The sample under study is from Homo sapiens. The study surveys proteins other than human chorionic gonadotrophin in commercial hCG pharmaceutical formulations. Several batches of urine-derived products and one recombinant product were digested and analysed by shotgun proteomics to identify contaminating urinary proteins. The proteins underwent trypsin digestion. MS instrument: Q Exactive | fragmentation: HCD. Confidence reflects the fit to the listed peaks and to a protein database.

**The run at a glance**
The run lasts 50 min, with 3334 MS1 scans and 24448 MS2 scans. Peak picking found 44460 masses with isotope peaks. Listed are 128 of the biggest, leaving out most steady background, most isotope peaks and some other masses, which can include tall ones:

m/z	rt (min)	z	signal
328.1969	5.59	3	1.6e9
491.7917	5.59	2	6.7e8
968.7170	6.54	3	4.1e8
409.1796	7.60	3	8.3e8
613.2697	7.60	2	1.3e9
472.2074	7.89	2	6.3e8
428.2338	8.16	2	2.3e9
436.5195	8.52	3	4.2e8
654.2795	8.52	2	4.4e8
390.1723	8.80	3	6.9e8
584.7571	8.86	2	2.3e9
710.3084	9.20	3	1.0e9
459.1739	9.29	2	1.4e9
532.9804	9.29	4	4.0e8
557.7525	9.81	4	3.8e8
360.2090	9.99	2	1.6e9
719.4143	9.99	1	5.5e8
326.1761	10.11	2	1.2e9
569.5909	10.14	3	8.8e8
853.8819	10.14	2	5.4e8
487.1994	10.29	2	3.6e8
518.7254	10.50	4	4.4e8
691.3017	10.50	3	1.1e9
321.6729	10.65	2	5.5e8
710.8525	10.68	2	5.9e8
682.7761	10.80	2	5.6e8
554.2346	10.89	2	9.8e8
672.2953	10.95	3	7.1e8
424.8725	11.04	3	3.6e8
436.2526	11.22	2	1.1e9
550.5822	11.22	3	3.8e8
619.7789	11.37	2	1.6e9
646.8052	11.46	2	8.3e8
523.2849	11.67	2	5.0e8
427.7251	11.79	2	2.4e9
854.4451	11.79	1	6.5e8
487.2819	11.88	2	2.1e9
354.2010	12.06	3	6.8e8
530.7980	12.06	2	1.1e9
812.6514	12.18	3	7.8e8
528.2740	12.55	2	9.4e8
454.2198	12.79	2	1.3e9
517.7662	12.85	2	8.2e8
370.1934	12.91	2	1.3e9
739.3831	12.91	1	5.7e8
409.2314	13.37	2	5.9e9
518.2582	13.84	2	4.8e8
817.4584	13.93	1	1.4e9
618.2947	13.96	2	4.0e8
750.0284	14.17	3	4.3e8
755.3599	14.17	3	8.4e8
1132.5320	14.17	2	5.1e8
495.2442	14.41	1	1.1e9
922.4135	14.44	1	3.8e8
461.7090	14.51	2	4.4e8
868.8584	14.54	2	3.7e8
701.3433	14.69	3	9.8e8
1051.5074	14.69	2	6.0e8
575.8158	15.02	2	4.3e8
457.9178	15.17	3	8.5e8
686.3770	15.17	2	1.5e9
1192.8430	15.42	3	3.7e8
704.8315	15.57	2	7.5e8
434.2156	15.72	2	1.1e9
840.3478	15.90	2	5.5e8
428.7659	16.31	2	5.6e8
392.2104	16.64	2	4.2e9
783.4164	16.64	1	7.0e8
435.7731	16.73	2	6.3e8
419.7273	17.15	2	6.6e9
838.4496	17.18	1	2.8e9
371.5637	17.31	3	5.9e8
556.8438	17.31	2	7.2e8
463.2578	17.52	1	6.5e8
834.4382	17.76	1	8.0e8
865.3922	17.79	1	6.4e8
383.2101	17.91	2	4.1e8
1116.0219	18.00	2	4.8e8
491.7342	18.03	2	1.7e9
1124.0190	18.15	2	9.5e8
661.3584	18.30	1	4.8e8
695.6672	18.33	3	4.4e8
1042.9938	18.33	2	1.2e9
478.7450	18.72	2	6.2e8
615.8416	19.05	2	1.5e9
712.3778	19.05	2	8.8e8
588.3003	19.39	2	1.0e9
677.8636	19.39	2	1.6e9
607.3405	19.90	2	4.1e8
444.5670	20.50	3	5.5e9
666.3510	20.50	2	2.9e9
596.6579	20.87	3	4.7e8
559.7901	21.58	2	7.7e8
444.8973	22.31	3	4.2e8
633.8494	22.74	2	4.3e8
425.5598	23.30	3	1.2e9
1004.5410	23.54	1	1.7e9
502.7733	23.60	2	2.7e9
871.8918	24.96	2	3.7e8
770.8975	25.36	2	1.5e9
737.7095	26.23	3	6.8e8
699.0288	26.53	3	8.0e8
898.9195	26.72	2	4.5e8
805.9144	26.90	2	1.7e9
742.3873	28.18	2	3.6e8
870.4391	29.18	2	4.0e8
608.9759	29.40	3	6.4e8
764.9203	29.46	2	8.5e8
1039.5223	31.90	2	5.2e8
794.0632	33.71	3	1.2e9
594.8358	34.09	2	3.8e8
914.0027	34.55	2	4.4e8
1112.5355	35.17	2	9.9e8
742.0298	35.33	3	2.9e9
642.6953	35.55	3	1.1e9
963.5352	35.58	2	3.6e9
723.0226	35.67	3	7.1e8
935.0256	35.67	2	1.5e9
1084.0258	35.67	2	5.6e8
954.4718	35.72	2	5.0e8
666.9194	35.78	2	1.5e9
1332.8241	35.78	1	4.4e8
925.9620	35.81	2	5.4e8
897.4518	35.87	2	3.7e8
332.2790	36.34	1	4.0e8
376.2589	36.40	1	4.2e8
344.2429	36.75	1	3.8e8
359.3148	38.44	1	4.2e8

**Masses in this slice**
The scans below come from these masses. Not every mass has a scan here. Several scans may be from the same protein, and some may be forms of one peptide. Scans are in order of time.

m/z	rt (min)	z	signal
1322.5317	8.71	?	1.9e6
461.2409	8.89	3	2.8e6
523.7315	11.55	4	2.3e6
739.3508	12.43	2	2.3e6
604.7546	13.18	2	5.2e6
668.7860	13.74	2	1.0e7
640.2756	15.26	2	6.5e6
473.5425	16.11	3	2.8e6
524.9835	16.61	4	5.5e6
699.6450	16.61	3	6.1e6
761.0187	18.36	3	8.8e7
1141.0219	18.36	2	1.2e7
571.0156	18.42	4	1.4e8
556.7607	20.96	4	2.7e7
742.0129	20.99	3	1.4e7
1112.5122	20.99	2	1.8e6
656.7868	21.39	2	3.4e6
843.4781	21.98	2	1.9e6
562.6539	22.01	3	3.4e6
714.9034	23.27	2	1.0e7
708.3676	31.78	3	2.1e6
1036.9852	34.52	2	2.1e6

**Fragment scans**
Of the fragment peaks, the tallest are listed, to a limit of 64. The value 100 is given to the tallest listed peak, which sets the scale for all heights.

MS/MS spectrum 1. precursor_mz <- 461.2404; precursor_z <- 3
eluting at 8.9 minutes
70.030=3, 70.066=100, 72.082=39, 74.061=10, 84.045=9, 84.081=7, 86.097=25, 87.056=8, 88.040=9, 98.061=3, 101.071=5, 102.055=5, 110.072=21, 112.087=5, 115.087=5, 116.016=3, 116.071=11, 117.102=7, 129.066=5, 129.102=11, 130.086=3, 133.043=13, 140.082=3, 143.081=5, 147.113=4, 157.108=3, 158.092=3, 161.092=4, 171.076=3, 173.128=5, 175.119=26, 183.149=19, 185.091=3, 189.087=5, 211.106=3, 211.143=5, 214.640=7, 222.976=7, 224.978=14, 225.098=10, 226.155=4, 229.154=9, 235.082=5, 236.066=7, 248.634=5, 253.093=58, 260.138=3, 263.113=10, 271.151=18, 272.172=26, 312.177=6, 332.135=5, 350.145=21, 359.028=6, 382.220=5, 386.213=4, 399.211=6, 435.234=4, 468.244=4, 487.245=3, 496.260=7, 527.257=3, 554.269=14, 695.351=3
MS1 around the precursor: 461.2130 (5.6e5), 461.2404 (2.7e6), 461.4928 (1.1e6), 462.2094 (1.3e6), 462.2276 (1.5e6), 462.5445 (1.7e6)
Proposed peptides:
1) SHC(cam)ILNWPVQK (35%)
Labelled peaks: 147.113: y1 | 74.061: y1^2+ | 386.213: y6^2+ | 225.098: b2 | 554.269: b9^2+ | 129.102: y1-H2O | 130.086: y1-NH3 | 70.066: imm. P | 72.082: imm. V | 84.045: imm. Q-NH3 | 84.081: imm. K-NH3 | 86.097: imm. L/I | 87.056: imm. N | 101.071: imm. Q | 110.072: imm. H | 133.043: imm. C(cam)

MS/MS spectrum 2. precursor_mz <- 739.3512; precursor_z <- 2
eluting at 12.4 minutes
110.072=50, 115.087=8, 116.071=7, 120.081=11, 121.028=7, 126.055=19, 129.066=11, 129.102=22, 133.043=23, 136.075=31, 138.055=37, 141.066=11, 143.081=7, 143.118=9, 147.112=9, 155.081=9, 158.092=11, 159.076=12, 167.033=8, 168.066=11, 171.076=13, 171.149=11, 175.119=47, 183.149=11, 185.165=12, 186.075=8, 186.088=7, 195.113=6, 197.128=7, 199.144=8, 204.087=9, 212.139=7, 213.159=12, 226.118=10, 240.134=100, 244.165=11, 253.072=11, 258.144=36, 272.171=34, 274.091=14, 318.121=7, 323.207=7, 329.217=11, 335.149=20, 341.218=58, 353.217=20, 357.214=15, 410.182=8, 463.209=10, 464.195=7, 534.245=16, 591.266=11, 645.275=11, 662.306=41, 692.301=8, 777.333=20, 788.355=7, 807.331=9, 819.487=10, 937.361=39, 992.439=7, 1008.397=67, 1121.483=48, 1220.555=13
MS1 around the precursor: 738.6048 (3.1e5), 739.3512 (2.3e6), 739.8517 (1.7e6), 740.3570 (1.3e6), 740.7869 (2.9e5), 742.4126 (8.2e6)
Proposed peptides:
1) GTVVLAC(cam)DQAQC(cam)R (99%)
Labelled peaks: 175.119: y1 | 335.149: y2 | 463.209: y3 | 534.245: y4 | 662.306: y5 | 777.333: y6 | 937.361: y7 | 1008.397: y8 | 1121.483: y9 | 1220.555: y10 | 159.076: b2 | 258.144: b3 | 357.214: b4 | 158.092: y1-NH3 | 318.121: y2-NH3 | 645.275: y5-NH3 | 141.066: b2-H2O | 240.134: b3-H2O | 329.217: a4 | 171.149: internal VV-CO | 185.165: internal VL-CO | 199.144: internal VV | 213.159: internal VL | 133.043: imm. C(cam)

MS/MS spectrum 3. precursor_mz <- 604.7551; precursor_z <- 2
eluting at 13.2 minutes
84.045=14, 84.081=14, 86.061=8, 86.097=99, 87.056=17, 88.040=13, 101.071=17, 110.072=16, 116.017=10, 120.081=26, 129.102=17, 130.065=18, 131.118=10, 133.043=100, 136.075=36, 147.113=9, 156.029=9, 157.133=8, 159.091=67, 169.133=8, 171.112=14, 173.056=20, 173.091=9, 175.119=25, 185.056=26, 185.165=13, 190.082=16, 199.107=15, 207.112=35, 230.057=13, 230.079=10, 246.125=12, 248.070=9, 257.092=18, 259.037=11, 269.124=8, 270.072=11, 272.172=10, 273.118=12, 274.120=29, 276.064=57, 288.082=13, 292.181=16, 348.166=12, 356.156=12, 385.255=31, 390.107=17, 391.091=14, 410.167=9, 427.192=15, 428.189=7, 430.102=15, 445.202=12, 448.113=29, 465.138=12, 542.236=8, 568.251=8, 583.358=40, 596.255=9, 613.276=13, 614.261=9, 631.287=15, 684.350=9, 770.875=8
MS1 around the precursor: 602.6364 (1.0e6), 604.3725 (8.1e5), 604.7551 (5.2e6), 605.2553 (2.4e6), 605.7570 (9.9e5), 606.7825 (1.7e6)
Proposed peptides:
1) WSGQTAIC(cam)DNG (80%)
Labelled peaks: 190.082: y2 | 465.138: y4 | 274.120: b2 | 631.287: b6 | 173.056: y2-NH3 | 288.082: y3-NH3 | 448.113: y4-NH3 | 542.236: b5-H2O | 613.276: b6-H2O | 614.261: b6-NH3 | 246.125: a2 | 273.118: internal SGQ | 390.107: internal C(cam)DN | 84.045: imm. Q-NH3 | 86.097: imm. L/I | 87.056: imm. N | 88.040: imm. D | 101.071: imm. Q | 133.043: imm. C(cam) | 159.091: imm. W

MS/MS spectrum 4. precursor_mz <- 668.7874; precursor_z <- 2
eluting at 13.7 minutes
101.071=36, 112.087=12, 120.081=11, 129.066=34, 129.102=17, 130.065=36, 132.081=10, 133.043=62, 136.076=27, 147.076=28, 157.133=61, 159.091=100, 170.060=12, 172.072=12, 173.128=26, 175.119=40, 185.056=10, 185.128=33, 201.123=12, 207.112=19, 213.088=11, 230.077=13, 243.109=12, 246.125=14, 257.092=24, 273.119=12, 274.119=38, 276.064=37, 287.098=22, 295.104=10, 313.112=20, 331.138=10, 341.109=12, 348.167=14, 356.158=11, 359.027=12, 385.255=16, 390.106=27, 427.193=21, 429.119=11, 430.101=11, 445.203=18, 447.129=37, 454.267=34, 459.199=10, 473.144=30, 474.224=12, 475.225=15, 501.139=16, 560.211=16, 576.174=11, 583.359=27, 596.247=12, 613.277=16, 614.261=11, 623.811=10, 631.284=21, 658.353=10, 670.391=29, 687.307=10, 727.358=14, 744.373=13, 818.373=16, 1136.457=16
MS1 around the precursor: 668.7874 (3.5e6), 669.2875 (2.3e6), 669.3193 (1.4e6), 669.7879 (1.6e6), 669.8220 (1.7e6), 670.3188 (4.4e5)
Proposed peptides:
1) WSGQTAIC(cam)DNGAG (85%)
Labelled peaks: 147.076: y2 | 274.119: b2 | 331.138: b3 | 459.199: b4 | 631.284: b6 | 744.373: b7 | 129.066: y2-H2O | 576.174: y6-NH3 | 613.277: b6-H2O | 614.261: b6-NH3 | 246.125: a2 | 243.109: internal NGA | 273.119: internal SGQ | 287.098: internal DNG | 390.106: internal C(cam)DN | 447.129: internal C(cam)DNG | 101.071: imm. Q | 133.043: imm. C(cam) | 159.091: imm. W

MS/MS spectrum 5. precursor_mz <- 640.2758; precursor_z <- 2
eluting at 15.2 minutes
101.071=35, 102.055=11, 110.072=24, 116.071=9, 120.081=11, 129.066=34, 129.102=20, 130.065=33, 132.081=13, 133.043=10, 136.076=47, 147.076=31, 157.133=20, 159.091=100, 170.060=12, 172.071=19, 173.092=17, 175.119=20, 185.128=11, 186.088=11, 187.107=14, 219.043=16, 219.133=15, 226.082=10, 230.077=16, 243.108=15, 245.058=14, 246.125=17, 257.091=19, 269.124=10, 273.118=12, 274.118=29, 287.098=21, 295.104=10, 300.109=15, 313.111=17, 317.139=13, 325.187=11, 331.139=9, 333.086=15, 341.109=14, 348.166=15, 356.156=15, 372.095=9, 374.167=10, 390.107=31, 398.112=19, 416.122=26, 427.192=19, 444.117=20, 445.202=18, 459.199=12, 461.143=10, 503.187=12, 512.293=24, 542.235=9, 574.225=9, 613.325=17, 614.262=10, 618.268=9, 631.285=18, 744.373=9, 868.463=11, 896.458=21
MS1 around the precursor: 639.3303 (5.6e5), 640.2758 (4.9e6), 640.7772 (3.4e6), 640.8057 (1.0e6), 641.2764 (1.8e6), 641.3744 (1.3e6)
Compared with scan 4, this peptide measures about 57.02 Da lighter. Shared peaks include that scan's b2, b3, b4, b6 and b7.
Proposed peptides:
1) WSGQTAIC(cam)DNGA (85%)
Labelled peaks: 147.076: y2 | 274.118: b2 | 331.139: b3 | 459.199: b4 | 631.285: b6 | 744.373: b7 | 129.066: y2-H2O | 243.108: y3-H2O | 542.235: b5-H2O | 614.262: b6-NH3 | 246.125: a2 | 273.118: internal SGQ | 287.098: internal DNG | 374.167: internal SGQT | 390.107: internal C(cam)DN | 101.071: imm. Q | 133.043: imm. C(cam) | 159.091: imm. W

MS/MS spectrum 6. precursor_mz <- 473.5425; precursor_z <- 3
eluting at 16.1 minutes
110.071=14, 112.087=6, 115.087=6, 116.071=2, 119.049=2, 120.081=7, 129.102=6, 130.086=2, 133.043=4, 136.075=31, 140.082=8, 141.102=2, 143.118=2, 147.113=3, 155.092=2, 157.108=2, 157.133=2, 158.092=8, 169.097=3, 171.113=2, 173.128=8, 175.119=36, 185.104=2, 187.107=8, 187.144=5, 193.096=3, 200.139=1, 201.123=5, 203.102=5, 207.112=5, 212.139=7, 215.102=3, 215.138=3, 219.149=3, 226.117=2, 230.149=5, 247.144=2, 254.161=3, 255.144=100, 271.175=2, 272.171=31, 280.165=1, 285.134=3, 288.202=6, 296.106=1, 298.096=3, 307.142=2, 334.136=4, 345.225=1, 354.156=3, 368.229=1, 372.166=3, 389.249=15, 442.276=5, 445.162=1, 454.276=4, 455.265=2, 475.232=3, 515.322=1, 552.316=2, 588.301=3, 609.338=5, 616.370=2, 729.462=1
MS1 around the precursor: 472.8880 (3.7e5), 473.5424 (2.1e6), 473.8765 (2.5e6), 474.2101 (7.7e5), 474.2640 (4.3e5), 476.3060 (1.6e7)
Proposed peptides:
1) SFHC(cam)YDGYTLR (99%)
Labelled peaks: 175.119: y1 | 288.202: y2 | 389.249: y3 | 552.316: y4 | 609.338: y5 | 372.166: b3 | 157.108: y1-H2O | 158.092: y1-NH3 | 271.175: y2-NH3 | 354.156: b3-H2O | 207.112: a2 | 445.162: internal FHC(cam) | 110.071: imm. H | 112.087: imm. R-NH3 | 120.081: imm. F | 133.043: imm. C(cam) | 136.075: imm. Y

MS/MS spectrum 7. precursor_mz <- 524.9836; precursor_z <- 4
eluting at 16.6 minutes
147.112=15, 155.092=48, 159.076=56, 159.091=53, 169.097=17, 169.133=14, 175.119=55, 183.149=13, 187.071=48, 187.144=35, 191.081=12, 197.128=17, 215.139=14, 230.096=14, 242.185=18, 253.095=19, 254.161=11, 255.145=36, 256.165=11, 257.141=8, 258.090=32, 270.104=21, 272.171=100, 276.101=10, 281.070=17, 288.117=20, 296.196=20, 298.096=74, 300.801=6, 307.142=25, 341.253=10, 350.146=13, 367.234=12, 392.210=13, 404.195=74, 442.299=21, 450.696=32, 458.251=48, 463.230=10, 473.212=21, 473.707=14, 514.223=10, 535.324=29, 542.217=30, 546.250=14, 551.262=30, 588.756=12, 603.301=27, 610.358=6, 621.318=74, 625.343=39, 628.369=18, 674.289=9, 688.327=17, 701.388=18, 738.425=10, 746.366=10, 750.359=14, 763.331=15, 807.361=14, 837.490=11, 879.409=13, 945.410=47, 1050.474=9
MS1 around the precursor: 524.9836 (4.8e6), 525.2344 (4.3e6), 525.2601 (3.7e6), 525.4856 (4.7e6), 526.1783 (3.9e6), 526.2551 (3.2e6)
Proposed peptides:
1) HC(cam)PRPHDFENGEYWPR (99%)
Labelled peaks: 175.119: y1 | 272.171: y2 | 458.251: y3 | 621.318: y4 | 750.359: y5 | 404.195: y6^2+ | 1050.474: y8 | 298.096: b2 | 450.696: b7^2+ | 300.801: b7^3+ | 588.756: b9^2+ | 674.289: b11^2+ | 254.161: y2-H2O | 255.145: y2-NH3 | 603.301: y4-H2O | 270.104: a2 | 350.146: internal PHD | 159.091: imm. W

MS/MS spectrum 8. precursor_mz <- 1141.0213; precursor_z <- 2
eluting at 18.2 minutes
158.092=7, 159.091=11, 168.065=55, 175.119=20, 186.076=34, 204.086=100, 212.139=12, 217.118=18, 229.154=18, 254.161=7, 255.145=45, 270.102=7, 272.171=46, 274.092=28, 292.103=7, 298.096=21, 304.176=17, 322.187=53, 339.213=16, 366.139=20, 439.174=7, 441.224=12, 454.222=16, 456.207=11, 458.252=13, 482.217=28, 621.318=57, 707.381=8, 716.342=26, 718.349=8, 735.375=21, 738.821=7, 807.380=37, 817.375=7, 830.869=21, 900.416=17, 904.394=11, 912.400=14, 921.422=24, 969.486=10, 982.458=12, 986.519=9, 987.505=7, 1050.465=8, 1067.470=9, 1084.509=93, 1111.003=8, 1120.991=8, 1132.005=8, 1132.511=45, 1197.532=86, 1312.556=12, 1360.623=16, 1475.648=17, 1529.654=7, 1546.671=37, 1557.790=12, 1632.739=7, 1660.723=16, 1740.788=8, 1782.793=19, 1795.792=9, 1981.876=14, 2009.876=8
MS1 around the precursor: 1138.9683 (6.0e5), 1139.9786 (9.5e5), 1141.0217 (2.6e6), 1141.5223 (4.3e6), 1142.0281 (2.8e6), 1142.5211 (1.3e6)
Relative to scan 7, the neutral mass is about 184.12 Da heavier. Recurring here: that scan's y1, y2, y3, y4 and y8. Moved by the same mass: that scan's b2 to 482.217 (b4 here).
Proposed peptides:
1) AIHC(cam)PRPHDFENGEYWPR (99%)
Labelled peaks: 175.119: y1 | 272.171: y2 | 458.252: y3 | 621.318: y4 | 807.380: y6 | 921.422: y7 | 1050.465: y8 | 1197.532: y9 | 1312.556: y10 | 1546.671: y12 | 900.416: y14^2+ | 322.187: b3 | 482.217: b4 | 735.375: b6 | 969.486: b8 | 1084.509: b9 | 1360.623: b11 | 1660.723: b14 | 830.869: b14^2+ | 912.400: b15^2+ | 2009.876: b16 | 158.092: y1-NH3 | 254.161: y2-H2O | 255.145: y2-NH3 | 441.224: y3-NH3 | 904.394: y7-NH3 | 1529.654: y12-NH3 | 1782.793: y14-NH3 | 304.176: b3-H2O | 718.349: b6-NH3 | 454.222: a4 | 707.381: a6 | 1632.739: a14 | 1981.876: a16 | 1132.005: prec-H2O^2+ | 1132.511: prec-NH3^2+ | 270.102: internal HC(cam)-CO | 298.096: internal HC(cam) | 159.091: imm. W

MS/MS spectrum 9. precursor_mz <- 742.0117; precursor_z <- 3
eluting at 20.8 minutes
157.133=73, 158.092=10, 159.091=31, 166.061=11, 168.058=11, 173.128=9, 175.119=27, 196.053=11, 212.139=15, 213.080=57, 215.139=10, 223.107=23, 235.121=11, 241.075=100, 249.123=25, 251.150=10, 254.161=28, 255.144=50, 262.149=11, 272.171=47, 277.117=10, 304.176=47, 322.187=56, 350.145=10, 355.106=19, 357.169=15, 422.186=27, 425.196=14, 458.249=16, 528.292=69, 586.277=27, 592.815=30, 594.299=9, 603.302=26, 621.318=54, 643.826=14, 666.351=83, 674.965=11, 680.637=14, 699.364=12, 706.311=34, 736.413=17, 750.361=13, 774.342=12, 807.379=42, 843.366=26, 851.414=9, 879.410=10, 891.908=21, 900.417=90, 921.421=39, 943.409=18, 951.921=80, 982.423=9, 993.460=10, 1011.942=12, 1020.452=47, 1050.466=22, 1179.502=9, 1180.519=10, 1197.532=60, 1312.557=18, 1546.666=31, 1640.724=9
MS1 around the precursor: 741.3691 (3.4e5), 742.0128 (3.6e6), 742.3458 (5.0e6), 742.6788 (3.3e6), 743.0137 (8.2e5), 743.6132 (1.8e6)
Against scan 8, the neutral mass is about 57.01 Da lighter. Shared peaks include scan 8's y4, y6, y7, y8, y9, y10, y12 and y14^2+. Shifted by that mass: scan 8's b4 to 425.196.
Proposed peptides:
1) AIHCPRPHDFENGEYWPR (99%)
Labelled peaks: 175.119: y1 | 272.171: y2 | 458.249: y3 | 621.318: y4 | 750.361: y5 | 807.379: y6 | 921.421: y7 | 1050.466: y8 | 1197.532: y9 | 1312.557: y10 | 1546.666: y12 | 900.417: y14^2+ | 951.921: y15^2+ | 1020.452: y16^2+ | 680.637: y16^3+ | 322.187: b3 | 425.196: b4 | 158.092: y1-NH3 | 254.161: y2-H2O | 255.144: y2-NH3 | 603.302: y4-H2O | 1180.519: y9-NH3 | 843.366: y13-NH3^2+ | 891.908: y14-NH3^2+ | 943.409: y15-NH3^2+ | 1011.942: y16-NH3^2+ | 304.176: b3-H2O | 157.133: a2 | 213.080: internal HC-CO | 241.075: internal HC | 249.123: internal FE-CO | 251.150: internal IH | 277.117: internal FE | 350.145: internal PHD | 357.169: internal CPR | 159.091: imm. W

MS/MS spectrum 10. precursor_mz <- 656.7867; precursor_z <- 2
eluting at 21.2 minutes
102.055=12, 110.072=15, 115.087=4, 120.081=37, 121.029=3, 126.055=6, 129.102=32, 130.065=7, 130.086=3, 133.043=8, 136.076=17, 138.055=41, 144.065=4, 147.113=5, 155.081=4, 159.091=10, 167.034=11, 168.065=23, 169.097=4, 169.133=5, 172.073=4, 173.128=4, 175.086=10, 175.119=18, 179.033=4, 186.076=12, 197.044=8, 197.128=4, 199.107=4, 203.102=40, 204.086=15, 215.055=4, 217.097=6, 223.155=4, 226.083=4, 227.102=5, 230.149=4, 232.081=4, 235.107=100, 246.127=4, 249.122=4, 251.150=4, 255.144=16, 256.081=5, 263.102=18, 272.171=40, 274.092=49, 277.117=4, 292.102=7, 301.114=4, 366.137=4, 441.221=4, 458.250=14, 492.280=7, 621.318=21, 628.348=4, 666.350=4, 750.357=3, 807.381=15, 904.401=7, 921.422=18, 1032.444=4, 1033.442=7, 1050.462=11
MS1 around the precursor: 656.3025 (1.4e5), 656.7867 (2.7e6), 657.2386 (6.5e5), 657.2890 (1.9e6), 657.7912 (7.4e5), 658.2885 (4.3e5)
Compared with scan 7, this peptide measures about 784.35 Da lighter. The peaks in common include that scan's y1, y2, y3, y4, y5 and y8.
Proposed peptides:
1) DFENGEYWPR (99%)
Labelled peaks: 175.119: y1 | 272.171: y2 | 458.250: y3 | 621.318: y4 | 750.357: y5 | 807.381: y6 | 921.422: y7 | 1050.462: y8 | 263.102: b2 | 255.144: y2-NH3 | 441.221: y3-NH3 | 904.401: y7-NH3 | 1032.444: y8-H2O | 1033.442: y8-NH3 | 235.107: a2 | 172.073: internal NG | 249.122: internal FE-CO | 277.117: internal FE | 301.114: internal ENG | 102.055: imm. E | 120.081: imm. F | 136.076: imm. Y | 159.091: imm. W

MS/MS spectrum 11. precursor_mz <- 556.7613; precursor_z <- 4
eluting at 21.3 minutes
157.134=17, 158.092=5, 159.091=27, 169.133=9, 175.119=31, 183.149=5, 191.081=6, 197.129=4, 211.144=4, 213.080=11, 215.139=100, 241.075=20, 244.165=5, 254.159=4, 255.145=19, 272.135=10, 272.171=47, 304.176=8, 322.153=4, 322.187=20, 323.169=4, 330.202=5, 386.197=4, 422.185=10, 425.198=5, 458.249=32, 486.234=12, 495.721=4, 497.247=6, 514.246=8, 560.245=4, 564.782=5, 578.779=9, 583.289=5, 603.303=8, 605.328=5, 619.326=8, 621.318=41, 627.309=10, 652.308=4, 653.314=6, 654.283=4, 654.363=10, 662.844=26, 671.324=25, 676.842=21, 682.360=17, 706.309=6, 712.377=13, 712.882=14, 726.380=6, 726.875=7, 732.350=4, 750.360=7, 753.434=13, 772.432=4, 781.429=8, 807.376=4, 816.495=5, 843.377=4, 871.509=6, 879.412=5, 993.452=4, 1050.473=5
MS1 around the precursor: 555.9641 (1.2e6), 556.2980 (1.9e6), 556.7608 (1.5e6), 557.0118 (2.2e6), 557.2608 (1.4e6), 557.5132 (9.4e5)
The same neutral mass as scan 9, at another charge and at about the same time. Recurring here: scan 9's b4, y1, y2, y3, y4, y5, y6 and y8.
Proposed peptides:
1) AIHCPRPHDFENGEYWPR (99%)
Labelled peaks: 175.119: y1 | 272.171: y2 | 458.249: y3 | 621.318: y4 | 750.360: y5 | 807.376: y6 | 1050.473: y8 | 322.187: b3 | 425.198: b4 | 514.246: b9^2+ | 652.308: b11^2+ | 158.092: y1-NH3 | 254.159: y2-H2O | 255.145: y2-NH3 | 603.303: y4-H2O | 732.350: y5-H2O | 843.377: y13-NH3^2+ | 304.176: b3-H2O | 578.779: b10-H2O^2+ | 157.134: a2 | 159.091: imm. W

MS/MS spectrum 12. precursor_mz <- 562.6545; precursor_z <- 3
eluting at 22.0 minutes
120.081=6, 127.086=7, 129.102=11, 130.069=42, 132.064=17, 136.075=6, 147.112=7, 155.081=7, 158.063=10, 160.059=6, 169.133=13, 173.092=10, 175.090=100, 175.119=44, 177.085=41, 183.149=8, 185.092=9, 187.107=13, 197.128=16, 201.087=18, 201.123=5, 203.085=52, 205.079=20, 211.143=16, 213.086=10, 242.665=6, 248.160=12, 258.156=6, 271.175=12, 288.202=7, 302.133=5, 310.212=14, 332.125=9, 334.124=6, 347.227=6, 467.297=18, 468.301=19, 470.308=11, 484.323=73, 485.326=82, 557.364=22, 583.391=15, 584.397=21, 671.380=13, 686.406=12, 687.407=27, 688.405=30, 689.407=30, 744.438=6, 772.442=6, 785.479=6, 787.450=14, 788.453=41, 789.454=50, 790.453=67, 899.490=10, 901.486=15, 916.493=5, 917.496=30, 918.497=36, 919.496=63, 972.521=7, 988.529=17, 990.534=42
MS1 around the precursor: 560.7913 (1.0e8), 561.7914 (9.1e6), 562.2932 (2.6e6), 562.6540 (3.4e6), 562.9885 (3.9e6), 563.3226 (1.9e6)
Proposed peptides:
1) TRVLSNTEDLPLVTK (90%)
Labelled peaks: 147.112: y1 | 248.160: y2 | 347.227: y3 | 557.364: y5 | 785.479: y7 | 258.156: b2 | 470.308: b4 | 671.380: b6 | 772.442: b7 | 901.486: b8 | 129.102: y1-H2O | 744.438: a7

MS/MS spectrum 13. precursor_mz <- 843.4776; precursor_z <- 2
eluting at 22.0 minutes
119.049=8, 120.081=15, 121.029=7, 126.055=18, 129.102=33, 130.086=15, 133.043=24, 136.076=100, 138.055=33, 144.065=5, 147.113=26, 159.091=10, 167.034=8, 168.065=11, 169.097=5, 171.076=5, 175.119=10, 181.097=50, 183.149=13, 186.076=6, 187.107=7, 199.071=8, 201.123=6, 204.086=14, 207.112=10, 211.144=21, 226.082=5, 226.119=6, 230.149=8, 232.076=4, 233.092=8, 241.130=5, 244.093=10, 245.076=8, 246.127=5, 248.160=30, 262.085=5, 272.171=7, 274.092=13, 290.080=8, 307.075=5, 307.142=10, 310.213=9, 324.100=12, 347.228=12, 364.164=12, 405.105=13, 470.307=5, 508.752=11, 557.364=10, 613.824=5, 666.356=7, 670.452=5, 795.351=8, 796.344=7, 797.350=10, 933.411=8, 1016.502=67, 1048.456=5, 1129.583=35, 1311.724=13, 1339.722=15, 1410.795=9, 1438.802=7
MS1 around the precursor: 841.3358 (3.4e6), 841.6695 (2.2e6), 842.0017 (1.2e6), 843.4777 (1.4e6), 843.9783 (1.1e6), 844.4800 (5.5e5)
The same neutral mass as scan 12, in a different charge state and at about the same time. Recurring here: that scan's b4, y1, y2, y3 and y5.
Proposed peptides:
1) TRVLSNTEDLPLVTK (99%)
Labelled peaks: 147.113: y1 | 248.160: y2 | 347.228: y3 | 557.364: y5 | 670.452: y6 | 470.307: b4 | 1016.502: b9 | 508.752: b9^2+ | 1129.583: b10 | 613.824: b11^2+ | 1339.722: b12 | 1438.802: b13 | 129.102: y1-H2O | 130.086: y1-NH3 | 230.149: y2-H2O | 1311.724: y12-H2O | 1410.795: y13-H2O | 241.130: b2-NH3 | 310.213: internal PLV

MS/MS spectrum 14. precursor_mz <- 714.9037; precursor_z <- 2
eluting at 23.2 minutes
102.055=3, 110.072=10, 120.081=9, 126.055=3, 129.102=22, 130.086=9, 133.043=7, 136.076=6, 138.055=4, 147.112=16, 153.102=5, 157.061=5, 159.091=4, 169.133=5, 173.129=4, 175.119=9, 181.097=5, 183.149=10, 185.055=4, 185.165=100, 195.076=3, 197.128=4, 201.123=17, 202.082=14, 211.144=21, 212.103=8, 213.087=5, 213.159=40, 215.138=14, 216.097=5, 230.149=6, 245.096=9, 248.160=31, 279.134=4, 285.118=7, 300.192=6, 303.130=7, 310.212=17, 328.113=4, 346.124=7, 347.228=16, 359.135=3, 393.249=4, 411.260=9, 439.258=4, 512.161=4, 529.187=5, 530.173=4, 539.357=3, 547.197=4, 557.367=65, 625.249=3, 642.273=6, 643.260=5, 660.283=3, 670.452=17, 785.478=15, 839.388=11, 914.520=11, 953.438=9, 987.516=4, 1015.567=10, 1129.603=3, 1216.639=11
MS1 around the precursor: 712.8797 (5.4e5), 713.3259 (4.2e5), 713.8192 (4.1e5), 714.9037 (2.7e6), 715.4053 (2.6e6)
Relative to scan 13, this peptide measures about 257.15 Da lighter. Recurring here: that scan's y1, y2, y3, y5 and y6. Shifted by that mass: scan 13's b4 to 213.159 (b2 here).
Proposed peptides:
1) VLSNTEDLPLVTK (99%)
Labelled peaks: 147.112: y1 | 248.160: y2 | 347.228: y3 | 557.367: y5 | 670.452: y6 | 785.478: y7 | 914.520: y8 | 1015.567: y9 | 1129.603: y10 | 1216.639: y11 | 213.159: b2 | 300.192: b3 | 129.102: y1-H2O | 130.086: y1-NH3 | 230.149: y2-H2O | 539.357: y5-H2O | 185.165: a2 | 173.129: internal LS-CO | 183.149: internal LP-CO | 201.123: internal LS | 202.082: internal SN | 211.144: internal LP | 216.097: internal NT | 285.118: internal SNT-H2O | 303.130: internal SNT | 310.212: internal PLV | 328.113: internal TED-H2O | 346.124: internal TED | 411.260: internal PLVT | 439.258: internal DLPL | 102.055: imm. E

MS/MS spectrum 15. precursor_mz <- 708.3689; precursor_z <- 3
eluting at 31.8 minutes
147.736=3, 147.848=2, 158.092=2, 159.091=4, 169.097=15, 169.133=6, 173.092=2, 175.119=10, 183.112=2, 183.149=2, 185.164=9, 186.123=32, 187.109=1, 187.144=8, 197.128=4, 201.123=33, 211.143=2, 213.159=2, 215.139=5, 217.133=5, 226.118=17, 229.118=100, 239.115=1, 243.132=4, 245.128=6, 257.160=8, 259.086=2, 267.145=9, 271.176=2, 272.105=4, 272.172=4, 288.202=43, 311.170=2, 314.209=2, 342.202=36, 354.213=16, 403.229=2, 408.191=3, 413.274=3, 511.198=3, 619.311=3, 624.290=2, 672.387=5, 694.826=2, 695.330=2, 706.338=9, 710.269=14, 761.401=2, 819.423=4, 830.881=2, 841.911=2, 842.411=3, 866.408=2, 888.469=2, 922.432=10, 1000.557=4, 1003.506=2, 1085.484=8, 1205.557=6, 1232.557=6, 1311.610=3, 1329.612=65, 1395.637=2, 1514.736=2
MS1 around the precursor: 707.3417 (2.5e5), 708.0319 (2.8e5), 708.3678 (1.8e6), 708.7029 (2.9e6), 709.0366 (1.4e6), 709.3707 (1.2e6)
Proposed peptides:
1) VELVPAGKPFYCLSSEDLR (99%)
Labelled peaks: 175.119: y1 | 288.202: y2 | 403.229: y3 | 619.311: y5 | 706.338: y6 | 819.423: y7 | 922.432: y8 | 1085.484: y9 | 1232.557: y10 | 1329.612: y11 | 1514.736: y13 | 841.911: y15^2+ | 229.118: b2 | 342.202: b3 | 158.092: y1-NH3 | 271.176: y2-NH3 | 1311.610: y11-H2O | 1003.506: y18-H2O^2+ | 201.123: a2 | 314.209: a3 | 169.097: internal PA | 169.133: internal VP-CO | 185.164: internal LV-CO | 186.123: internal GK | 197.128: internal VP | 213.159: internal LV | 215.139: internal EL-CO | 217.133: internal PF-CO | 226.118: internal PAG | 243.132: internal EL | 245.128: internal PF | 257.160: internal AGK | 354.213: internal PAGK | 408.191: internal PFY | 511.198: internal PFYC | 842.411: y15^2+ isotope

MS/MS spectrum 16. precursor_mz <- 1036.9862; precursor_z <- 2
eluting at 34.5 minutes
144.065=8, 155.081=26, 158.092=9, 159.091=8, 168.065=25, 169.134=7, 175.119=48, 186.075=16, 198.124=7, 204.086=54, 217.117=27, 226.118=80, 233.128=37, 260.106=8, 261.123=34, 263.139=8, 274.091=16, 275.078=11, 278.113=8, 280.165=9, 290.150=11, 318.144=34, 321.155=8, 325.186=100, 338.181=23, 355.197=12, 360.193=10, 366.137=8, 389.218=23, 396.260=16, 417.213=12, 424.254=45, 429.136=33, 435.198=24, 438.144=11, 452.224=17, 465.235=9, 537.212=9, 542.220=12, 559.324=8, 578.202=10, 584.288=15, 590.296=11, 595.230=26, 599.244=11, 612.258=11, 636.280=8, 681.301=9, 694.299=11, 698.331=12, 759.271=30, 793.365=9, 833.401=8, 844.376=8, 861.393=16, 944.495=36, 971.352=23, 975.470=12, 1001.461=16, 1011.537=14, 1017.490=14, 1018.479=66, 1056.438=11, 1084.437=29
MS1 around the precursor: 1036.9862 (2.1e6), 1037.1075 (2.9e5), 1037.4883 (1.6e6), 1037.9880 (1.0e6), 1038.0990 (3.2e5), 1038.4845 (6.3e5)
Proposed peptides:
1) MC(cam)HIGC(cam)PDIPSLGLGPYVS (85%)
Labelled peaks: 465.235: y4 | 429.136: b3 | 542.220: b4 | 599.244: b5 | 759.271: b6 | 971.352: b8 | 1084.437: b9 | 1056.438: a9

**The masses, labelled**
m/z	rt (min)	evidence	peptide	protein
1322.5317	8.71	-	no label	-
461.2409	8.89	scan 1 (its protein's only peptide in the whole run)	SHC(cam)ILNWPVQK (only a guess)	TLR3, if the peptide is right (rests on one peptide)
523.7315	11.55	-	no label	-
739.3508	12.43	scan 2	GTVVLAC(cam)DQAQC(cam)R	CPN2
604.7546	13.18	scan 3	WSGQTAIC(cam)DNG (uncertain)	CFB, if the peptide is right
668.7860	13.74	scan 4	WSGQTAIC(cam)DNGAG	CFB
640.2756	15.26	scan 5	WSGQTAIC(cam)DNGA	CFB
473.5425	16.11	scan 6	SFHC(cam)YDGYTLR	CFB
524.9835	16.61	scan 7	HC(cam)PRPHDFENGEYWPR	CFB
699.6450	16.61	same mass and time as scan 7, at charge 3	HC(cam)PRPHDFENGEYWPR	CFB
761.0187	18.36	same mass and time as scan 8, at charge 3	AIHC(cam)PRPHDFENGEYWPR	CFB
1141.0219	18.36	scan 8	AIHC(cam)PRPHDFENGEYWPR	CFB
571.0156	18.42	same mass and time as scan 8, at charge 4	AIHC(cam)PRPHDFENGEYWPR	CFB
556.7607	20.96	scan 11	AIHCPRPHDFENGEYWPR	CFB
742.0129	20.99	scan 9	AIHCPRPHDFENGEYWPR	CFB
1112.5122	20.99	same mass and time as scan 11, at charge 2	AIHCPRPHDFENGEYWPR	CFB
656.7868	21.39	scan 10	DFENGEYWPR	CFB
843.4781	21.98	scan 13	TRVLSNTEDLPLVTK	SLURP2 (or a close relative)
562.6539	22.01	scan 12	TRVLSNTEDLPLVTK	SLURP2 (or a close relative)
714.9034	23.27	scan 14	VLSNTEDLPLVTK	SLURP2 (or a close relative)
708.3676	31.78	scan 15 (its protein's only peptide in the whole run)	VELVPAGKPFYCLSSEDLR	ACVR1B (rests on one peptide)
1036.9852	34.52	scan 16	MC(cam)HIGC(cam)PDIPSLGLGPYVS	SLURP2 (or a close relative)

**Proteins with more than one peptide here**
- Scans 4, 5, 6, 7, 8, 9, 10 and 11: 6 peptides of Complement factor B (CFB, P00751). These scans cover residues 100-117, 128-138 and 151-163 of its 764 residues. Scan 3 may belong here too.
- Scans 12, 13, 14 and 16: 3 peptides of Secreted Ly-6/uPAR domain-containing protein 2 (SLURP2, P0DP57). These scans cover residues 52-85 of its 97 residues. Each could also come from a close relative.